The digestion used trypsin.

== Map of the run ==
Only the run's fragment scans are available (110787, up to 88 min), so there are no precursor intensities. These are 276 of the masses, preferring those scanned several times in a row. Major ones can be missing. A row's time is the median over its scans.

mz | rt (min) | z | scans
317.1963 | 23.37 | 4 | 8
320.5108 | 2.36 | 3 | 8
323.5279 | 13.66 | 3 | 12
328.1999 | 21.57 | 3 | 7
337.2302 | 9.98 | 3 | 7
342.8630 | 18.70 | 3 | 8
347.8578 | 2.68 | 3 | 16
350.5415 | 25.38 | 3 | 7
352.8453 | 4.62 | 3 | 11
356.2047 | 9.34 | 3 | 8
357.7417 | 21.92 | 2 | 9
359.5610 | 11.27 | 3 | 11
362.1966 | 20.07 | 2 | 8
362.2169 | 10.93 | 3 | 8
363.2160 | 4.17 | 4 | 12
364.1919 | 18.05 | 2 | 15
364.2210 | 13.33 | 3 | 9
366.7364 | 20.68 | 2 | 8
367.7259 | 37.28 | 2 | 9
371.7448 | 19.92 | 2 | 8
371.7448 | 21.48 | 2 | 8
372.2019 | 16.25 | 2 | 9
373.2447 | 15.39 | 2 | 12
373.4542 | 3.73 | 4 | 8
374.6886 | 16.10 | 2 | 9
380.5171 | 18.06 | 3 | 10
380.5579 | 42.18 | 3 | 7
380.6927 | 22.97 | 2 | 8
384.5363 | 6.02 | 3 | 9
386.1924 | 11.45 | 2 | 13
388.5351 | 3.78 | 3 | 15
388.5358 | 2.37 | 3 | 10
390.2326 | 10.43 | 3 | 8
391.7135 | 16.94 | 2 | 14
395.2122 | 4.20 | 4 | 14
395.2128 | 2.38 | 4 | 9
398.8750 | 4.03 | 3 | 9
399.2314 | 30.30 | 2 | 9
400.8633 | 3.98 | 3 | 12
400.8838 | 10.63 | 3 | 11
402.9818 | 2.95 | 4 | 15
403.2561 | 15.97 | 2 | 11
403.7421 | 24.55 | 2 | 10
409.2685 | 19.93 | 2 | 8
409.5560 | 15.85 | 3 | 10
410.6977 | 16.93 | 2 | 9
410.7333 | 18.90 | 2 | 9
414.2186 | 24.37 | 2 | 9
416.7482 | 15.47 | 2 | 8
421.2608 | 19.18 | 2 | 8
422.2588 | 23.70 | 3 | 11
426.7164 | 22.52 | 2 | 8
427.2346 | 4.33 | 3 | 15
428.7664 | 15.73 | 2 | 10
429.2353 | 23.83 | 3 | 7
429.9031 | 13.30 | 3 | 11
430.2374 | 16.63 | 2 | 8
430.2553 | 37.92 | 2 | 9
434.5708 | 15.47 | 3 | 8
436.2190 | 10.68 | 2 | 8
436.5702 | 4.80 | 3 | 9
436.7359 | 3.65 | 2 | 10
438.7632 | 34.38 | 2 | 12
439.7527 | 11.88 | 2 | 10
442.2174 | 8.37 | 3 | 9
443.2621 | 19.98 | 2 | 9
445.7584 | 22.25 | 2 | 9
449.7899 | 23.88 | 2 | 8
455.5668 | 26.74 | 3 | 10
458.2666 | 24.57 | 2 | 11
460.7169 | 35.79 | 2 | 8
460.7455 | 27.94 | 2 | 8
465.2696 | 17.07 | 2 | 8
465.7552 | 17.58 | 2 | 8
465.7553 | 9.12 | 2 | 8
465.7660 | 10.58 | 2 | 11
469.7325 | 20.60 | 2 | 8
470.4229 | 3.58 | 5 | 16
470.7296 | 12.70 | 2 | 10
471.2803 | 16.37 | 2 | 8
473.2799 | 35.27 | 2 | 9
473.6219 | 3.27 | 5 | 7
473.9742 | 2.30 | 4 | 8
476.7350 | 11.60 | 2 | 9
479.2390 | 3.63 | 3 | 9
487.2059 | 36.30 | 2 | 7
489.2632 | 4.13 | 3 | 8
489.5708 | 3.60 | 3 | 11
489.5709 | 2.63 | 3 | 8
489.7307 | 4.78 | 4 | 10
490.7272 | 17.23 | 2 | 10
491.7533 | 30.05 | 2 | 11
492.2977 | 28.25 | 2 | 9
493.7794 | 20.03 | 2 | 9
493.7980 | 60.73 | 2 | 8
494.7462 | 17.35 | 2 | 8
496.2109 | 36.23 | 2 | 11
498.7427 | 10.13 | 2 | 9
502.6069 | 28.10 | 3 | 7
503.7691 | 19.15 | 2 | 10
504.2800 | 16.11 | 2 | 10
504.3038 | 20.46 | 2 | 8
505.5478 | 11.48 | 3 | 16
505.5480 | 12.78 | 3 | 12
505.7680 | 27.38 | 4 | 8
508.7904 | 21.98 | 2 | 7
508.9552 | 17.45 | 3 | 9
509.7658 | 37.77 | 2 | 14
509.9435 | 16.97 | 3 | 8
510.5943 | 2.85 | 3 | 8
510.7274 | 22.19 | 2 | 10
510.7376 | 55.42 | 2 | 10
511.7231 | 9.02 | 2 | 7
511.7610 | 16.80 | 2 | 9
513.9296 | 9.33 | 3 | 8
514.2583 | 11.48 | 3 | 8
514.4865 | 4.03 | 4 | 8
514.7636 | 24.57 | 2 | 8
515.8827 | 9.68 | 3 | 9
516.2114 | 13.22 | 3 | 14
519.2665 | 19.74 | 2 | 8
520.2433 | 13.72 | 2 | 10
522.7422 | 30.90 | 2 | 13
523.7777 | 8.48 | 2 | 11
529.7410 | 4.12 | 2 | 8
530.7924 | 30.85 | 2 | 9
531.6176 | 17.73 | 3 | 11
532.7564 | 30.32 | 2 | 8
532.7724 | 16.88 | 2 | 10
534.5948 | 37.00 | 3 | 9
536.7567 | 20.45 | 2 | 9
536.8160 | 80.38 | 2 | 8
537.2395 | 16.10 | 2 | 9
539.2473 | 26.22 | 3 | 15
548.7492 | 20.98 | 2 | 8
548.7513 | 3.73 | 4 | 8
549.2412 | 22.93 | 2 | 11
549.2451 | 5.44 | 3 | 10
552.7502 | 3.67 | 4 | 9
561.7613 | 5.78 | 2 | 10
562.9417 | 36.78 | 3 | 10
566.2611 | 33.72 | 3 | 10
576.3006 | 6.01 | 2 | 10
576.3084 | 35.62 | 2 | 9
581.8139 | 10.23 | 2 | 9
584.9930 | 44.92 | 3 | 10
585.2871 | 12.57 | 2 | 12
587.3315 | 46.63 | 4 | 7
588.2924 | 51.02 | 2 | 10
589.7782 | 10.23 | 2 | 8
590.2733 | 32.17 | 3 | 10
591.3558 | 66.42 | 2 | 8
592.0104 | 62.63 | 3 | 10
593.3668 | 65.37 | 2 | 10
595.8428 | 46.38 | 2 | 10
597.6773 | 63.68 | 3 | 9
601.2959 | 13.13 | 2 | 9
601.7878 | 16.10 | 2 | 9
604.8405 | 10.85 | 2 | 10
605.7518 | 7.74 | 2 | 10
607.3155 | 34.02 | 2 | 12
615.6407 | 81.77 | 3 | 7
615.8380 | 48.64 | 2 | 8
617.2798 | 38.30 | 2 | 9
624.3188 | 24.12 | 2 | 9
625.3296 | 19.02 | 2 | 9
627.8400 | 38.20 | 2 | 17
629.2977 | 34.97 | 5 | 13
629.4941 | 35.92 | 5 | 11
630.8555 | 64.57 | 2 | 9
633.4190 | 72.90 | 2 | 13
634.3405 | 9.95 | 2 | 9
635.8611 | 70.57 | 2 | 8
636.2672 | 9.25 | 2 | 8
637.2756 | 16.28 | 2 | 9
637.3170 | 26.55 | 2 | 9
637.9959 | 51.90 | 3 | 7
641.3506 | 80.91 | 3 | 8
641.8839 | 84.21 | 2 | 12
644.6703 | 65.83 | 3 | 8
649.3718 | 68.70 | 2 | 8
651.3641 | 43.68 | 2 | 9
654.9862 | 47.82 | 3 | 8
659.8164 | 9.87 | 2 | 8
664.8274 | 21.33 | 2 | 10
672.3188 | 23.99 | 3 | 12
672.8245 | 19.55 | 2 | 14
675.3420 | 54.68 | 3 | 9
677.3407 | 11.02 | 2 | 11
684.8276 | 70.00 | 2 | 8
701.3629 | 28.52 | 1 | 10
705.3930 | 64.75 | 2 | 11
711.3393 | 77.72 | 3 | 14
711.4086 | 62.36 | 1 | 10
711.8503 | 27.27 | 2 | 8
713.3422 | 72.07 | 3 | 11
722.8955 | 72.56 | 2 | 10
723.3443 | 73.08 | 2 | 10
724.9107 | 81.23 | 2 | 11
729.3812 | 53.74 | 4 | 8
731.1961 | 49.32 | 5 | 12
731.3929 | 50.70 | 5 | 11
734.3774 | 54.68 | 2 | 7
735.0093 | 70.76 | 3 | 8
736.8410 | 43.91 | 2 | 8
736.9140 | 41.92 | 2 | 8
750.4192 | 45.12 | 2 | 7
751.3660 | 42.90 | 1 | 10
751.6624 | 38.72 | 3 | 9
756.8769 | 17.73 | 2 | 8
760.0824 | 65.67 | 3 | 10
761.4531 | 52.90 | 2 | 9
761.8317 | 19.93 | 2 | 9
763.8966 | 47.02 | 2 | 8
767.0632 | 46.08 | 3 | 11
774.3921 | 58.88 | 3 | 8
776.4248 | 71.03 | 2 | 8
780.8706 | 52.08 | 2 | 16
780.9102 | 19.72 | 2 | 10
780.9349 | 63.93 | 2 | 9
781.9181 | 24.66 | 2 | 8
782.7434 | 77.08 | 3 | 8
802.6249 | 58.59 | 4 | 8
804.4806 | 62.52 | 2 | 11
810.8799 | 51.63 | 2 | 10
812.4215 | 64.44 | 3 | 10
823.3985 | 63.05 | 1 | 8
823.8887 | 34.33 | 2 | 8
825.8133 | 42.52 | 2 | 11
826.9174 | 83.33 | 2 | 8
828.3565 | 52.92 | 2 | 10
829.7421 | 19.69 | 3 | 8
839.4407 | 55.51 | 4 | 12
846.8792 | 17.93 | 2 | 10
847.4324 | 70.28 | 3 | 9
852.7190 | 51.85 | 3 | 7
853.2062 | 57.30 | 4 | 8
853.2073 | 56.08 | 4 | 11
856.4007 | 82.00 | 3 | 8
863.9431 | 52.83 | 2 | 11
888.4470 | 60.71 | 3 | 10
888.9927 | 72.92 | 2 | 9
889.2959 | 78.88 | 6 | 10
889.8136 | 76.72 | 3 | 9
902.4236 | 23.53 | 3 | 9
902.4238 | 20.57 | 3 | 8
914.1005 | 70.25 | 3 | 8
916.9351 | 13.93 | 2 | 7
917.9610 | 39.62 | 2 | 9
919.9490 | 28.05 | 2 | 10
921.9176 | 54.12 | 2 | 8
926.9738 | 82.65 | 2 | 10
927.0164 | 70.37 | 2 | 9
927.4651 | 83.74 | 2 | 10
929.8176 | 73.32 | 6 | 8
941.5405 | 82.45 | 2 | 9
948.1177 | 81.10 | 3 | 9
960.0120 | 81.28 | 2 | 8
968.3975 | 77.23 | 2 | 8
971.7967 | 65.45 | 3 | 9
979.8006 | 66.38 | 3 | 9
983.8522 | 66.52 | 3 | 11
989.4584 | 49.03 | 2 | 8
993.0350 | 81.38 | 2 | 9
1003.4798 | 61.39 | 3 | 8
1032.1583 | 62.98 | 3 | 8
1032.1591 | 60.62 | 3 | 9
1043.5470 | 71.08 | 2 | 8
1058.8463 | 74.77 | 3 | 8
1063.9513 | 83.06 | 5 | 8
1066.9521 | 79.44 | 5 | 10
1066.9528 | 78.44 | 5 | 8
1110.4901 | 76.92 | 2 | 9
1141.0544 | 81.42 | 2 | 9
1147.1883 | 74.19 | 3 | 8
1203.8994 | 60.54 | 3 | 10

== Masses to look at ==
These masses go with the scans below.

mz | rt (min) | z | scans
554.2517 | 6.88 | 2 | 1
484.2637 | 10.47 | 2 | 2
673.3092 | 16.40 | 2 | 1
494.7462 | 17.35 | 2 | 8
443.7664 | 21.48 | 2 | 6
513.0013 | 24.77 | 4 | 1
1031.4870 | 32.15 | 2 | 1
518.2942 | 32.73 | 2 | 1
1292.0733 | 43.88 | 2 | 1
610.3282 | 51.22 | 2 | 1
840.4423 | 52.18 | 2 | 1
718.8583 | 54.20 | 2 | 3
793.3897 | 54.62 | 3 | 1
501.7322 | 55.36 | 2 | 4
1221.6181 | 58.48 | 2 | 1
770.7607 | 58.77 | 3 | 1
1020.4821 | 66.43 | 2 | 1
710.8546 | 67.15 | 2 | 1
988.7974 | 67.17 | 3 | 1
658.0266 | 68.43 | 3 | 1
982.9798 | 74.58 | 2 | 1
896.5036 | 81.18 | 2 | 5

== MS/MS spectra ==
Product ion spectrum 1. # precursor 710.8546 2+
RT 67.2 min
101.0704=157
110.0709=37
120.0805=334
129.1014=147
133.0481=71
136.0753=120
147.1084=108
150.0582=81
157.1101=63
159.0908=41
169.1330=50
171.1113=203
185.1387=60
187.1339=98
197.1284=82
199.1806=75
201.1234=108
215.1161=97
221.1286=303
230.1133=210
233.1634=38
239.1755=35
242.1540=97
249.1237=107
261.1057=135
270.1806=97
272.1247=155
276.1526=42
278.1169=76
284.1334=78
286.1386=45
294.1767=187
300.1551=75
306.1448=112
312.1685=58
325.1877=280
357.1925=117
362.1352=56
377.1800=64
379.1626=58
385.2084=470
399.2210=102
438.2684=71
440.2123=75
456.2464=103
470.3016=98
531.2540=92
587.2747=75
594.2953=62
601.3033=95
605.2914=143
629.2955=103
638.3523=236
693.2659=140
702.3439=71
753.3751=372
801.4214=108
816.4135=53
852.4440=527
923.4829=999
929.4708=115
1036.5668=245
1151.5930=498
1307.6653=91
Candidate peptides:
* TFGALDPVQITQM (90%)
Peaks accounted for:
101.0704 → imm Q
120.0805 → imm F
150.0582 → y1
221.1286 → a2
249.1237 → b2
278.1169 → y2
306.1448 → b3
362.1352 → y3-NH3
377.1800 → b4
379.1626 → y3
587.2747 → b6-H2O
605.2914 → b6
702.3439 → b7
801.4214 → b8
929.4708 → b9

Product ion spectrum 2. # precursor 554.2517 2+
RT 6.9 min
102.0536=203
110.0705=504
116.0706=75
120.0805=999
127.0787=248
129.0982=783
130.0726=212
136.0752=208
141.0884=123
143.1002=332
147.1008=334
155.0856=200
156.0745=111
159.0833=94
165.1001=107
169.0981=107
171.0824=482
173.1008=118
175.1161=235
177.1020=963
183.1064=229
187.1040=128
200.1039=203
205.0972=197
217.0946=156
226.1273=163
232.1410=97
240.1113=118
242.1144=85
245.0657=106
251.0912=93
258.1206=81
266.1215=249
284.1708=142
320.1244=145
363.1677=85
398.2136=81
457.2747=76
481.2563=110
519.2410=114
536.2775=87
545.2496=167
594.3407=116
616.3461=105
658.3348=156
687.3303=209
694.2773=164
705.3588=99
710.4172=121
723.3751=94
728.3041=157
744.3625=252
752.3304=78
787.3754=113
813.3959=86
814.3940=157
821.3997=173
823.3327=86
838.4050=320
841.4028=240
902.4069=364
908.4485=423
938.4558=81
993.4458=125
Candidate peptides:
* GFDELM(ox)NHK selected as M+1 (90%)
Peaks accounted for:
102.0536 → imm E
110.0705 → imm H
120.0805 → imm F
177.1020 → a2
205.0972 → b2
284.1708 → y2
320.1244 → b3
398.2136 → y3
545.2496 → y4
658.3348 → y5
723.3751 → y6-CH4SO
787.3754 → y6
823.3327 → b7
838.4050 → y7-CH4SO
902.4069 → y7

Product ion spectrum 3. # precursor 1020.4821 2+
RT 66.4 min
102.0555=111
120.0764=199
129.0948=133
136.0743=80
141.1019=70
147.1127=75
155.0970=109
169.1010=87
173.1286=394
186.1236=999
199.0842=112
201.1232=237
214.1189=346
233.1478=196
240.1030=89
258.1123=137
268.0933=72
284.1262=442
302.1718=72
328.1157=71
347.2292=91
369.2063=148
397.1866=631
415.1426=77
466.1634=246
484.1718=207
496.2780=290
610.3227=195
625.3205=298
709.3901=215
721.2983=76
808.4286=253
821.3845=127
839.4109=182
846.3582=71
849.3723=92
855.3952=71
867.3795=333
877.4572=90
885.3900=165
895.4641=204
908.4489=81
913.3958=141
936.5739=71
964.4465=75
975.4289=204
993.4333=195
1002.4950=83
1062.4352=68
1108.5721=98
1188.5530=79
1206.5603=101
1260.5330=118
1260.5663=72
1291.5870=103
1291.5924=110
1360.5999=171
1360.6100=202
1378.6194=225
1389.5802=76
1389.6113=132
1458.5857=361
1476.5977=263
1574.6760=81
Candidate peptides:
* TVTFSGVDDAEAEEERRK selected as M+1 (50%)
* another sequence or form (50%)
Peaks accounted for:
102.0555 → imm E
147.1127 → y1
173.1286 → a2
201.1232 → b2
302.1718 → b3
975.4289 → b10-H2O
993.4333 → b10

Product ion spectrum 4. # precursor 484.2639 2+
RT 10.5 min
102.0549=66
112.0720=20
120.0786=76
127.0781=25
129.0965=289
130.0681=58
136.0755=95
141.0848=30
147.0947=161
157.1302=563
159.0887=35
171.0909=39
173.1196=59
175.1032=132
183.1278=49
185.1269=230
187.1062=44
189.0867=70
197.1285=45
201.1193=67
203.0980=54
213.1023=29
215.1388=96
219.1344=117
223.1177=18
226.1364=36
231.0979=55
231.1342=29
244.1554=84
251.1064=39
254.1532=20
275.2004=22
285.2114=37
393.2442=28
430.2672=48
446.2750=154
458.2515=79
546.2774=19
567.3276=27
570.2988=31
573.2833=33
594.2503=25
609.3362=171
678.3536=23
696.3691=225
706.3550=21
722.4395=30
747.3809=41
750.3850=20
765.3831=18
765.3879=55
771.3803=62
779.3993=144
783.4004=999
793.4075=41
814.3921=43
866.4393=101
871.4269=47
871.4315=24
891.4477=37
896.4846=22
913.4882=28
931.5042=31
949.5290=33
Candidate peptides:
* ALSSYGTIR (99%)
Peaks accounted for:
136.0755 → imm Y
185.1269 → b2
254.1532 → b3-H2O
446.2750 → y4
609.3362 → y5
678.3536 → y6-H2O
696.3691 → y6
765.3879 → y7-H2O
783.4004 → y7
793.4075 → b8
896.4846 → y8

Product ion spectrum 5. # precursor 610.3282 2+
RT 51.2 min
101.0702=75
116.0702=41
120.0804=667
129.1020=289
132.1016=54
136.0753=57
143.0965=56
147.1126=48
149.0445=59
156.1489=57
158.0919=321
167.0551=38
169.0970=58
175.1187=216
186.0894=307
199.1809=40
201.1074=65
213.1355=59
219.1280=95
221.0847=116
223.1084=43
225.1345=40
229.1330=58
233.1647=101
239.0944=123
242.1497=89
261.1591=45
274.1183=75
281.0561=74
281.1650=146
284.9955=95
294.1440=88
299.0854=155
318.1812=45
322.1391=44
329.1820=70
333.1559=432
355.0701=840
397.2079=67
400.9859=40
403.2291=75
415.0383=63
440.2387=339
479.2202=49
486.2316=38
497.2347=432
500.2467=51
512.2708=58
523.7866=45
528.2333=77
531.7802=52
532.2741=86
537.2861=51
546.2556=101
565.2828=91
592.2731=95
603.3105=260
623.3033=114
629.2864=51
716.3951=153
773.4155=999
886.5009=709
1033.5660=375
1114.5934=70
Candidate peptides:
* NAFLGLAELDR selected as M+1 (99%)
Peaks accounted for:
120.0804 → imm F
158.0919 → a2
175.1187 → y1
186.0894 → b2
233.1647 → internal FL-CO
242.1497 → internal GLA
261.1591 → internal FL
318.1812 → internal FLG
333.1559 → b3
403.2291 → y3
486.2316 → b5-NH3
532.2741 → y4
603.3105 → y5
716.3951 → y6
773.4155 → y7
886.5009 → y8
1033.5660 → y9

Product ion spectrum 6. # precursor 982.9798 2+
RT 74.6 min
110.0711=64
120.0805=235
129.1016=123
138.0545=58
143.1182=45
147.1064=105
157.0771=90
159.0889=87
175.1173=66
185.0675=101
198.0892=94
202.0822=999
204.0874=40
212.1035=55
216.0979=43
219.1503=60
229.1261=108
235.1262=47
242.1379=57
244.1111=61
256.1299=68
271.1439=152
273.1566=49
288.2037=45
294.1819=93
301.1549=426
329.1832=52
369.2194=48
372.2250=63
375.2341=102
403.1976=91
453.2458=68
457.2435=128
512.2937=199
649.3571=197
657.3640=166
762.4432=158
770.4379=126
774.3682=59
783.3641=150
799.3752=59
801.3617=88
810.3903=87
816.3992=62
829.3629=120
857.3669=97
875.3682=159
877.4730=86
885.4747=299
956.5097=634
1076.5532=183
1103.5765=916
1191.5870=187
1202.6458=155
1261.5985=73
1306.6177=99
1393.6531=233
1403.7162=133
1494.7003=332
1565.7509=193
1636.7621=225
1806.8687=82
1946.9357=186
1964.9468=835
Candidate peptides:
* GTGLAATSDDAQDIHHSIR (99%)
Peaks accounted for:
110.0711 → imm H
175.1173 → y1
198.0892 → b3-H2O
216.0979 → b3
288.2037 → y2
329.1832 → b4
375.2341 → y3
453.2458 → b6-H2O
512.2937 → y4
649.3571 → y5
762.4432 → y6
774.3682 → b9
783.3641 → y14²⁺
810.3903 → y15-NH3²⁺
877.4730 → y7
1076.5532 → y9
1191.5870 → y10
1306.6177 → y11
1393.6531 → y12
1494.7003 → y13
1565.7509 → y14
1636.7621 → y15
1806.8687 → y17
1964.9468 → precursor

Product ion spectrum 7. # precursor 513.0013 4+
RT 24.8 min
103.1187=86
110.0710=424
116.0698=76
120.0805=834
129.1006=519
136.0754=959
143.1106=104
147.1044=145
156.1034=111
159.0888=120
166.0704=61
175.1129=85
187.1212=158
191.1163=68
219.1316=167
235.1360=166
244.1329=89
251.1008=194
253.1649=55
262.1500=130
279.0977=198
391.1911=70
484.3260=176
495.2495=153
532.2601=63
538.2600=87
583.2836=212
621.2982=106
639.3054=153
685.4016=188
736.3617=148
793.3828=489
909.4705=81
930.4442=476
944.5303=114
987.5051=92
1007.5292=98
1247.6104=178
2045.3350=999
Candidate peptides:
* TIHEGTYAFVHGPTFESR (90%)
Peaks accounted for:
110.0710 → imm H
120.0805 → imm F
136.0754 → imm Y
262.1500 → y2
391.1911 → y3
538.2600 → b5
621.2982 → b6-H2O
639.3054 → b6
736.3617 → y6
793.3828 → y7
930.4442 → y8
1247.6104 → y11

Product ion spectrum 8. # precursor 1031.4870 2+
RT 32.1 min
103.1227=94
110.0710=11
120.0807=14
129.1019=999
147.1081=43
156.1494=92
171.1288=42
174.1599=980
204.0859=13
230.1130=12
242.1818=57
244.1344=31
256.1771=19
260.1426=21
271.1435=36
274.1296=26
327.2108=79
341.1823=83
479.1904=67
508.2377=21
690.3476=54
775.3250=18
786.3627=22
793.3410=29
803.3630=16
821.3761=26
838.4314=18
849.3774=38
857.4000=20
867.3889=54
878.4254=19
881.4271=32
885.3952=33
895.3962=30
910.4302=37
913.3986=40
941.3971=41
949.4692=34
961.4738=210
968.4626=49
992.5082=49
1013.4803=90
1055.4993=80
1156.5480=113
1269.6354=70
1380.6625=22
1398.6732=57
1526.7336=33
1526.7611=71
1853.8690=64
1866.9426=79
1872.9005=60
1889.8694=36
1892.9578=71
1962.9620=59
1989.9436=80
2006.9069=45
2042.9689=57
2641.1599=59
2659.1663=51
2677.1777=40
Candidate peptides:
* IGSDYQELTSSNDTQYLK (90%)
Peaks accounted for:
129.1019 → y1-H2O
775.3250 → b7-H2O
793.3410 → b7
881.4271 → y7
968.4626 → y8
1055.4993 → y9
1156.5480 → y10
1269.6354 → y11
1380.6625 → y12-H2O
1398.6732 → y12
1526.7336 → y13

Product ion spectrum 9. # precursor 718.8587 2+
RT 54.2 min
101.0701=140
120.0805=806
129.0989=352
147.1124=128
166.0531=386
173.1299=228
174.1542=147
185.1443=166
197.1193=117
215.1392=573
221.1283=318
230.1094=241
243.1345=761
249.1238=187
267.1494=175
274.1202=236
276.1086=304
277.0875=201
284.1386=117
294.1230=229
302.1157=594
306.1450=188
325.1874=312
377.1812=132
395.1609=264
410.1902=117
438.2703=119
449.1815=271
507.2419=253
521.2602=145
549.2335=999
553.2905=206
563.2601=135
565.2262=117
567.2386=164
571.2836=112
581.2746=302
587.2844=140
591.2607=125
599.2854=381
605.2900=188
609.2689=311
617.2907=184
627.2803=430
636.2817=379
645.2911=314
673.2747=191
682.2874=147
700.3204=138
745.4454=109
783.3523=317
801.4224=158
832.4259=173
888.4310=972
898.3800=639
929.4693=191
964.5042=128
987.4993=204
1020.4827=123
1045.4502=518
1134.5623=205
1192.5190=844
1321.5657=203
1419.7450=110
Compared with scan 1, the neutral mass is about 16.01 Da heavier. Recurring here: that scan's b2, b3, b4, b6, b8 and b9. Shifted by that mass: scan 1's y3 to 395.1609.
Candidate peptides:
* TFGALDPVQITQM(ox) (99%)
Peaks accounted for:
101.0701 → imm Q
120.0805 → imm F
166.0531 → y1
221.1283 → a2
249.1238 → b2
277.0875 → y2-NH3
306.1450 → b3
377.1812 → b4
395.1609 → y3
587.2844 → b6-H2O
605.2900 → b6
801.4224 → b8
832.4259 → y7
929.4693 → b9

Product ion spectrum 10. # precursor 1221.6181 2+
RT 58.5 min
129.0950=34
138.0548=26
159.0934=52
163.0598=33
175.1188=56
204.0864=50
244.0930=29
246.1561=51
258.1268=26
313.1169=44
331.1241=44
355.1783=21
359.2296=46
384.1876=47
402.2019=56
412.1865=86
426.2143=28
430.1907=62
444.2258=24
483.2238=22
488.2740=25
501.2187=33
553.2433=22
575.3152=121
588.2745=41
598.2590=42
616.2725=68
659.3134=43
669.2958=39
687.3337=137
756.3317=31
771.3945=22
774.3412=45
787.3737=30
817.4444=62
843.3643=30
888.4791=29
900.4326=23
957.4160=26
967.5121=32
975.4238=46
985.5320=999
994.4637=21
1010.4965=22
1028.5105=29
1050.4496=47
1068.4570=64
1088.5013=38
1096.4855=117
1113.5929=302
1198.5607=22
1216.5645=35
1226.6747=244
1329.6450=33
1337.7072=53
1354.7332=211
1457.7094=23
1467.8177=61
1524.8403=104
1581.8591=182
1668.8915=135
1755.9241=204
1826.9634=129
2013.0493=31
Candidate peptides:
* AGDSVWASSGGLQLQPAEISEIAR (99%)
Peaks accounted for:
159.0934 → imm W
175.1188 → y1
244.0930 → b3
246.1561 → y2
313.1169 → b4-H2O
331.1241 → b4
402.2019 → a5
412.1865 → b5-H2O
430.1907 → b5
444.2258 → internal SVWA
575.3152 → y5
588.2745 → a6
598.2590 → b6-H2O
616.2725 → b6
669.2958 → b7-H2O
756.3317 → b8-H2O
774.3412 → b8
817.4444 → y7
843.3643 → b9-H2O
888.4791 → y8
967.5121 → y9-H2O
975.4238 → b11
985.5320 → y9
1088.5013 → b12
1113.5929 → y10
1216.5645 → b13
1226.6747 → y11
1329.6450 → b14
1337.7072 → y12-NH3
1354.7332 → y12
1457.7094 → b15
1467.8177 → y13
1524.8403 → y14
1581.8591 → y15
1668.8915 → y16
1755.9241 → y17
1826.9634 → y18
2013.0493 → y19

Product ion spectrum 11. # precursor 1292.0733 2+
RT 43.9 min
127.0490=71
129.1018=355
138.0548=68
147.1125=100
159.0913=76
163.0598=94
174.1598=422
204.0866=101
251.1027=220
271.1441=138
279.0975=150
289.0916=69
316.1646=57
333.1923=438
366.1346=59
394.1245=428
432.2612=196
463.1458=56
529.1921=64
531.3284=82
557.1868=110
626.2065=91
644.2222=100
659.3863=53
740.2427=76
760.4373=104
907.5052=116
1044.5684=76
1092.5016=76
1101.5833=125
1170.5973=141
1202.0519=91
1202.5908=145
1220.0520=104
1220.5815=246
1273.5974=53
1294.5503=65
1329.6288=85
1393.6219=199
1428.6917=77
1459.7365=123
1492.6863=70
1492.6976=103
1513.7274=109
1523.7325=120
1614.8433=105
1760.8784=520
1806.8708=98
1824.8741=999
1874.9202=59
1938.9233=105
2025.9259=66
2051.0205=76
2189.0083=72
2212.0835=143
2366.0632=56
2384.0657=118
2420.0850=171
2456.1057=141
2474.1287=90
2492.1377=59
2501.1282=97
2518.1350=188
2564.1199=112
Candidate peptides:
* DYDYSNPGFSM(ox)STGHFTQVVWK selected as M+1 (95%)
Peaks accounted for:
129.1018 → y1-H2O
147.1125 → y1
159.0913 → imm W
251.1027 → a2
279.0975 → b2
316.1646 → y2-NH3
333.1923 → y2
366.1346 → a3
394.1245 → b3
432.2612 → y3
529.1921 → a4
531.3284 → y4
557.1868 → b4
626.2065 → b5-H2O
644.2222 → b5
659.3863 → y5
760.4373 → y6
907.5052 → y7
1044.5684 → y8
1101.5833 → y9
1459.7365 → y13-CH4SO
1523.7325 → y13
1760.8784 → y16-CH4SO
1806.8708 → y16-H2O
1824.8741 → y16
1874.9202 → y17-CH4SO
1938.9233 → y17
2189.0083 → y19

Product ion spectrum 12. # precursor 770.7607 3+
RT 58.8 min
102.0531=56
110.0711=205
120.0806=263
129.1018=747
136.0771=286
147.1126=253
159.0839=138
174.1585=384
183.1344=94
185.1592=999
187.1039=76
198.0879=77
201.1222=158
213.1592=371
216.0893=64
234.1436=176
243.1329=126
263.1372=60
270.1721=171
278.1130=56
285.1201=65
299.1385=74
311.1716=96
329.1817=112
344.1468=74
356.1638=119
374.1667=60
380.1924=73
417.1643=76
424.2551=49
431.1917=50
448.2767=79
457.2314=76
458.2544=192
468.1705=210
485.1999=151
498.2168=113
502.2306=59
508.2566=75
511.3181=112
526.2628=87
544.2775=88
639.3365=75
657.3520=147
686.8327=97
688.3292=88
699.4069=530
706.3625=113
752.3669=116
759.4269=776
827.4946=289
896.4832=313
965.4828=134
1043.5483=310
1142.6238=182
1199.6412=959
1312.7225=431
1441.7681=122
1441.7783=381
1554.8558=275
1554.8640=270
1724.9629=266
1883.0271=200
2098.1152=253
Candidate peptides:
* VLGSASAGILEIGVFHPVDTISK (99%)
Peaks accounted for:
110.0711 → imm H
120.0806 → imm F
129.1018 → y1-H2O
147.1126 → y1
201.1222 → internal IS
213.1592 → b2
234.1436 → y2
243.1329 → internal LE
329.1817 → internal LGSA
448.2767 → y4
759.4269 → y7
896.4832 → y8
1043.5483 → y9
1142.6238 → y10
1199.6412 → y11
1312.7225 → y12
1441.7681 → y13
1554.8558 → y14
1724.9629 → y16
1883.0271 → y18
2098.1152 → y21

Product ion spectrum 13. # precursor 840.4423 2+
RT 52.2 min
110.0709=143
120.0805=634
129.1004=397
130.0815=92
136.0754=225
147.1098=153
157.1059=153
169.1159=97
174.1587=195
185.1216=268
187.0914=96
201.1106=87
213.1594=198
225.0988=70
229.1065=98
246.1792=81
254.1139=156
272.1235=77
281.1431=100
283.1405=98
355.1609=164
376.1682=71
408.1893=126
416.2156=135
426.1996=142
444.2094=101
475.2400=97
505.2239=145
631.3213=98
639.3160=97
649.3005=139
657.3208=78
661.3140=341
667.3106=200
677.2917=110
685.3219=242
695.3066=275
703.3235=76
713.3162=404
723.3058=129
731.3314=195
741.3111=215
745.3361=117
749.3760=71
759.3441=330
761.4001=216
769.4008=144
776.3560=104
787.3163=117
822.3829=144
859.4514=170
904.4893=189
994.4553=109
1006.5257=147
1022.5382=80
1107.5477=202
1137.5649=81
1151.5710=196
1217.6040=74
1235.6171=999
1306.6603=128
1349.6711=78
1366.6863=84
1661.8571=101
Candidate peptides:
* ATELIENFGIESSLR selected as M+1 (35%)
* another sequence or form (65%)
Peaks accounted for:
120.0805 → imm F
761.4001 → y7
1022.5382 → y9
1151.5710 → y10
1217.6040 → b11

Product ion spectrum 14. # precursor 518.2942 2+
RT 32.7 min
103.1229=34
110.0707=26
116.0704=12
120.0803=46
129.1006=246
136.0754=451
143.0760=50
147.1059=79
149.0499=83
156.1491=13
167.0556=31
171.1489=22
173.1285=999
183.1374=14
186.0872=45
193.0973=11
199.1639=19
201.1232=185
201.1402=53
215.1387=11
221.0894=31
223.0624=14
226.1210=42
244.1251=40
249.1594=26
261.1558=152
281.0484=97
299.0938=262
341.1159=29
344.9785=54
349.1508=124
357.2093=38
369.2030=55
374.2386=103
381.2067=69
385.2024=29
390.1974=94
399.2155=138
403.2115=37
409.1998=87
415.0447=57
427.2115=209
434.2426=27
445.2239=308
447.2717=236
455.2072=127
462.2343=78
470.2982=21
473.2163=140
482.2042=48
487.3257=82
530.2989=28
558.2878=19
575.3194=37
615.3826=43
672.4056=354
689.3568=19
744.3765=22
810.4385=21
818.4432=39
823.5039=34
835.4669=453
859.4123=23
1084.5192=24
Candidate peptides:
* SLYGQLLNK (99%)
Peaks accounted for:
129.1006 → y1-H2O
136.0754 → imm Y
173.1285 → a2
186.0872 → internal GQ
201.1232 → b2
261.1558 → y2
349.1508 → internal YGQ
357.2093 → y3-NH3
374.2386 → y3
462.2343 → internal LYGQ
470.2982 → y4-NH3
487.3257 → y4
615.3826 → y5
672.4056 → y6
818.4432 → y7-NH3
835.4669 → y7

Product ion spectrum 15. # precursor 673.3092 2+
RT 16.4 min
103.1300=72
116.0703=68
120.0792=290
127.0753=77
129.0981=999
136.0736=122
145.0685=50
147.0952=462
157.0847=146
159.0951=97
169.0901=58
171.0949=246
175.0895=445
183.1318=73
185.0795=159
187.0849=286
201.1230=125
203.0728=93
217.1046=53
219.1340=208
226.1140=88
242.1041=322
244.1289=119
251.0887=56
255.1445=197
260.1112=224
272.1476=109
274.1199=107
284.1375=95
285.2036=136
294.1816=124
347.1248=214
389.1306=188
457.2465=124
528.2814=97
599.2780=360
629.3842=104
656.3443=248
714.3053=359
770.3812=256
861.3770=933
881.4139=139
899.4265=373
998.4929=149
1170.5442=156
Candidate peptides:
* SSGDVENGAAYFK selected as M+1 (99%)
Peaks accounted for:
120.0792 → imm F
136.0736 → imm Y
294.1816 → y2
347.1248 → b4
457.2465 → y3
528.2814 → y4
656.3443 → y6
770.3812 → y7
881.4139 → y8-H2O
899.4265 → y8
998.4929 → y9
1170.5442 → y11

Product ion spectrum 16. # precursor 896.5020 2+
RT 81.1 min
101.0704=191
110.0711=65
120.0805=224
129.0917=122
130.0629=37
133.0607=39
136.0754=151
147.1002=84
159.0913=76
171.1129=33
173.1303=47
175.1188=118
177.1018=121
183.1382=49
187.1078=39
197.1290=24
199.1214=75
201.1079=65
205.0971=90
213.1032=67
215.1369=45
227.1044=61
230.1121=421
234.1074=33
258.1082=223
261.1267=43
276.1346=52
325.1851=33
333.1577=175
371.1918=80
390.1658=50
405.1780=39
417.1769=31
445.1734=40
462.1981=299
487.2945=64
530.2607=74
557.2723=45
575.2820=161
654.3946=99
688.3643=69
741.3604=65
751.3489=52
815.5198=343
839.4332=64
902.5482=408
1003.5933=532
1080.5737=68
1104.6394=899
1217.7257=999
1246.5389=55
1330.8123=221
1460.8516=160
Candidate peptides:
* GFQEILTTSPAVLFIR (99%)
Peaks accounted for:
101.0704 → imm Q
120.0805 → imm F
171.1129 → internal AV
175.1188 → y1
177.1018 → a2
197.1290 → internal LT-H2O
205.0971 → b2
215.1369 → internal LT
230.1121 → internal QE-CO
258.1082 → internal QE
276.1346 → internal FQ
333.1577 → b3
371.1918 → internal QEI
405.1780 → internal FQE
445.1734 → b4-NH3
462.1981 → b4
557.2723 → b5-H2O
575.2820 → b5
688.3643 → b6
815.5198 → y7
902.5482 → y8
1003.5933 → y9
1104.6394 → y10
1217.7257 → y11
1330.8123 → y12

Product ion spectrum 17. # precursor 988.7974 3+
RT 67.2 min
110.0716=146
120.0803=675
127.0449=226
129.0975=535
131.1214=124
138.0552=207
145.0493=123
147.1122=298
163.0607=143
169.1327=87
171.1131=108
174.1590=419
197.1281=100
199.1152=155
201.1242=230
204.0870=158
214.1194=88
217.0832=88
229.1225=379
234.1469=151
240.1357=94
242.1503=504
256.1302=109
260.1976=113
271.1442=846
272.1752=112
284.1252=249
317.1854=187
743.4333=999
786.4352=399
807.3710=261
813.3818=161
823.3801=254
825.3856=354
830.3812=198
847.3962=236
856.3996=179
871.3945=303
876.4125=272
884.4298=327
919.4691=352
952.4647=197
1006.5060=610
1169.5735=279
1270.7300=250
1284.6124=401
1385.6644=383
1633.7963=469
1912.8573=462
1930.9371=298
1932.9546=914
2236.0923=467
Candidate peptides:
* LQYFFNAVNNFGYTDYSSEQLDLSK selected as M+1 (85%)
* another sequence or form (15%)
Peaks accounted for:
120.0803 → imm F
147.1122 → y1
234.1469 → y2
242.1503 → b2
813.3818 → b6
884.4298 → b7
919.4691 → y8
1006.5060 → y9
1169.5735 → y10
1284.6124 → y11
1385.6644 → y12

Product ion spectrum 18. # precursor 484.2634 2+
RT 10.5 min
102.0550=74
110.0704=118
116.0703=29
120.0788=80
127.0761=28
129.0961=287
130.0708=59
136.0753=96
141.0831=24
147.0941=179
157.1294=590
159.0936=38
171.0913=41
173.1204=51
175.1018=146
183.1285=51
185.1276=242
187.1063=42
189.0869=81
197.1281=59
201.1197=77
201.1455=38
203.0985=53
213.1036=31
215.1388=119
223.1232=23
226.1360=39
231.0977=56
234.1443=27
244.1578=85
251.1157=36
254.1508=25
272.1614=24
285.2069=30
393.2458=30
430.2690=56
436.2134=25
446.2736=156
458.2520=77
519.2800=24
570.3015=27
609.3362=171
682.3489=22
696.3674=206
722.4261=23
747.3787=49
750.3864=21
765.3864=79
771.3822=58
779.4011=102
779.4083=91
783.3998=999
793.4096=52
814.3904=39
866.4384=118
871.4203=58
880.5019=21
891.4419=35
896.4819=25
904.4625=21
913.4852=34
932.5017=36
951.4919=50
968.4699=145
The same precursor as scan 4 and at about the same time. Shared peaks include that scan's b2, b8, y4, y5, y6, y7 and y8.
Candidate peptides:
* ALSSYGTIR (99%)
Peaks accounted for:
136.0753 → imm Y
185.1276 → b2
254.1508 → b3-H2O
272.1614 → b3
446.2736 → y4
609.3362 → y5
696.3674 → y6
765.3864 → y7-H2O
783.3998 → y7
793.4096 → b8
896.4819 → y8

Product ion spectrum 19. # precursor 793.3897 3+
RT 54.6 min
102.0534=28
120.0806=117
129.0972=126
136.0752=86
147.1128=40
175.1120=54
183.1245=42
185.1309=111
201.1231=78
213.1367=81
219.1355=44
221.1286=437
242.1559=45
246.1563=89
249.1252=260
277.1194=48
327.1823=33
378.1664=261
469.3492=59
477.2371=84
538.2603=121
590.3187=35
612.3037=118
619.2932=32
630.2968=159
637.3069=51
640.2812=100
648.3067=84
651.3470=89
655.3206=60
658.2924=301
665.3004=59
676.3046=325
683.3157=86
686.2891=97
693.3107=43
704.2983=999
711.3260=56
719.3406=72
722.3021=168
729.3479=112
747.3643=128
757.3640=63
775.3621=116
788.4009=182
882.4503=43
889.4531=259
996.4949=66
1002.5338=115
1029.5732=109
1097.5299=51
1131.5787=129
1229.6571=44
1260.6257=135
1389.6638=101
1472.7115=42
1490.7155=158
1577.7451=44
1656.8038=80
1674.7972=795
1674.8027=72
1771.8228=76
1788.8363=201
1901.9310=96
Candidate peptides:
* TFEVLNPSTEEEITHIYEAR (99%)
Peaks accounted for:
120.0806 → imm F
136.0752 → imm Y
221.1286 → a2
246.1563 → y2
249.1252 → b2
277.1194 → internal FE
378.1664 → b3
477.2371 → b4
538.2603 → y4
590.3187 → b5
651.3470 → y5
788.4009 → y6
889.4531 → y7
1002.5338 → y8
1131.5787 → y9
1260.6257 → y10
1389.6638 → y11
1472.7115 → y12-H2O
1490.7155 → y12
1577.7451 → y13
1674.7972 → y14
1771.8228 → y15-NH3
1788.8363 → y15
1901.9310 → y16

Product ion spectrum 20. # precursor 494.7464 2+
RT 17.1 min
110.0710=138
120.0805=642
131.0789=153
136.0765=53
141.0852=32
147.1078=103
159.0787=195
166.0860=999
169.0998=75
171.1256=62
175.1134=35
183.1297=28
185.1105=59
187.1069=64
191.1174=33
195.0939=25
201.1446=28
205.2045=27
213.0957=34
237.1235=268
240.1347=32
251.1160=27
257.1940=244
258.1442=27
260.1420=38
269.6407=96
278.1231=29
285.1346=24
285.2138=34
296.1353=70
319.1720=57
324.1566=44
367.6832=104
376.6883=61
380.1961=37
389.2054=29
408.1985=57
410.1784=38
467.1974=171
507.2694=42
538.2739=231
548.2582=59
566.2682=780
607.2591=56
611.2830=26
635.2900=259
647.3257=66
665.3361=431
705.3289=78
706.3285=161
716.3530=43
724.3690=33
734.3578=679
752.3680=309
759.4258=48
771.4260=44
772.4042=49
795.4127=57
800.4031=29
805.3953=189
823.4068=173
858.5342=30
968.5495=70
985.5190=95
Candidate peptides:
* ASHGGGVVSAF (99%)
Peaks accounted for:
110.0710 → imm H
120.0805 → imm F
159.0787 → b2
166.0860 → y1
187.1069 → internal VS
237.1235 → y2
240.1347 → internal VSA-H2O
258.1442 → internal VSA
278.1231 → b3-H2O
296.1353 → b3
324.1566 → y3
367.6832 → b9-H2O²⁺
376.6883 → b9²⁺
410.1784 → b5
467.1974 → b6
538.2739 → a7
548.2582 → b7-H2O
566.2682 → b7
647.3257 → b8-H2O
665.3361 → b8
724.3690 → a9
734.3578 → b9-H2O
752.3680 → b9
795.4127 → a10
805.3953 → b10-H2O
823.4068 → b10

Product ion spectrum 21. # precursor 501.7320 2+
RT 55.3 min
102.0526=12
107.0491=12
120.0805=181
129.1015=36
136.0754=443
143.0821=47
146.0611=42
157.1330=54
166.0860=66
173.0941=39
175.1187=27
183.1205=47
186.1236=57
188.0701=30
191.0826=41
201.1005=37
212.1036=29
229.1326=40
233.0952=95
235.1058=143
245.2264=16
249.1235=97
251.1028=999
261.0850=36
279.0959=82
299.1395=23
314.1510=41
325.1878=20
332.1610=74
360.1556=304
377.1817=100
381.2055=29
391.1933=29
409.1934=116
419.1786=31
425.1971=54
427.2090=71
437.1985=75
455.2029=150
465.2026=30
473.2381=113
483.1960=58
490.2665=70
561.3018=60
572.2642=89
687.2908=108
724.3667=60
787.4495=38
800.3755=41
Candidate peptides:
* EALDFFCR selected as M+2 (85%)
* another sequence or form (15%)
Peaks accounted for:
120.0805 → imm F
173.0941 → a2
175.1187 → y1
425.1971 → y3
427.2090 → y7-H2O²⁺
572.2642 → y4
687.2908 → y5
800.3755 → y6

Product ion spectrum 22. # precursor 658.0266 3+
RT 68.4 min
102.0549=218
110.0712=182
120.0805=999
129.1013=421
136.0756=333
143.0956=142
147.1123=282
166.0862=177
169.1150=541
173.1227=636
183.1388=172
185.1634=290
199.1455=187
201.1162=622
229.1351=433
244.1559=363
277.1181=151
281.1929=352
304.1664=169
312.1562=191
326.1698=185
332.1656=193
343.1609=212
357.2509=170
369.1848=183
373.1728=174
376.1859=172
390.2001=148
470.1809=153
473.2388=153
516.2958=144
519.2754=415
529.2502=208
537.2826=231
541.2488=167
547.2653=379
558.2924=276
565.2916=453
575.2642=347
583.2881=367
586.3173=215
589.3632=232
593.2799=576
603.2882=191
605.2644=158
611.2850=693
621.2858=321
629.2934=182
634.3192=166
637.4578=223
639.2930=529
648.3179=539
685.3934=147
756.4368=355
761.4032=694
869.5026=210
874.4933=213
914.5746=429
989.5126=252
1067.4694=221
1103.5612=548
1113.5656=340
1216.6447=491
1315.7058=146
Candidate peptides:
* APVEFLVLNDLLEDKEK (99%)
Peaks accounted for:
102.0549 → imm E
120.0805 → imm F
129.1013 → y1-H2O
147.1123 → y1
326.1698 → internal PVE
343.1609 → internal LND
373.1728 → internal EDK
376.1859 → internal VEF
390.2001 → internal EFL
473.2388 → internal PVEF
519.2754 → y4
648.3179 → y5
685.3934 → internal PVEFLV
761.4032 → y6
869.5026 → b8
874.4933 → y7
989.5126 → y8
1103.5612 → y9
1216.6447 → y10
1315.7058 → y11

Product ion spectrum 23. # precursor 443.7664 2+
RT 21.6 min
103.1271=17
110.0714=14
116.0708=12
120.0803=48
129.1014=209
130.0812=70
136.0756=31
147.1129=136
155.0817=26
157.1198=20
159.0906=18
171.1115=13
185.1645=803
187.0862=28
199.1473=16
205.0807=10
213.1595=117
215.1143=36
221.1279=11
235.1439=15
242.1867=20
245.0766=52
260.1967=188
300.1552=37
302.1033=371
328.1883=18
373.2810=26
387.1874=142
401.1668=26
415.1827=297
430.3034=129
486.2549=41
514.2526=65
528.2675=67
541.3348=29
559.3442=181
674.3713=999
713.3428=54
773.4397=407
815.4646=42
Candidate peptides:
* LVDEGLIK (99%)
Peaks accounted for:
129.1014 → y1-H2O
147.1129 → y1
171.1115 → internal GL
185.1645 → a2
213.1595 → b2
242.1867 → y2-H2O
245.0766 → internal DE
260.1967 → y2
300.1552 → internal EGL
328.1883 → b3
373.2810 → y3
401.1668 → internal VDEG
415.1827 → internal DEGL
430.3034 → y4
486.2549 → a5
514.2526 → b5
541.3348 → y5-H2O
559.3442 → y5
674.3713 → y6
773.4397 → y7

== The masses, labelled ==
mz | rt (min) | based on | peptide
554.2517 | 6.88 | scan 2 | GFDELM(ox)NHK selected as M+1
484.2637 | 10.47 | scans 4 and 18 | ALSSYGTIR
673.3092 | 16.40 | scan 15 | SSGDVENGAAYFK selected as M+1
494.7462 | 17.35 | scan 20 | ASHGGGVVSAF
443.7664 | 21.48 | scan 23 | LVDEGLIK
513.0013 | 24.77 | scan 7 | TIHEGTYAFVHGPTFESR
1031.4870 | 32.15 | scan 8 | IGSDYQELTSSNDTQYLK
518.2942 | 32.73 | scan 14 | SLYGQLLNK
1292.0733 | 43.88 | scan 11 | DYDYSNPGFSM(ox)STGHFTQVVWK selected as M+1
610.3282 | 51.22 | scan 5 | NAFLGLAELDR selected as M+1
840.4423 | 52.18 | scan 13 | ATELIENFGIESSLR selected as M+1 (only a guess)
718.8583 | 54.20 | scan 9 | TFGALDPVQITQM(ox)
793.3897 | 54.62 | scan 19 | TFEVLNPSTEEEITHIYEAR
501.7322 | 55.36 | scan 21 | EALDFFCR selected as M+2
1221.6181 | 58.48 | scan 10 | AGDSVWASSGGLQLQPAEISEIAR
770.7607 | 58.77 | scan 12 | VLGSASAGILEIGVFHPVDTISK
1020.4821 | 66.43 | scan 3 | TVTFSGVDDAEAEEERRK selected as M+1 (uncertain)
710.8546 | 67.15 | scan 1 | TFGALDPVQITQM
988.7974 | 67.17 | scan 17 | LQYFFNAVNNFGYTDYSSEQLDLSK selected as M+1
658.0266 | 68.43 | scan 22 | APVEFLVLNDLLEDKEK
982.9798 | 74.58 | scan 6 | GTGLAATSDDAQDIHHSIR
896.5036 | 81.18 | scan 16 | GFQEILTTSPAVLFIR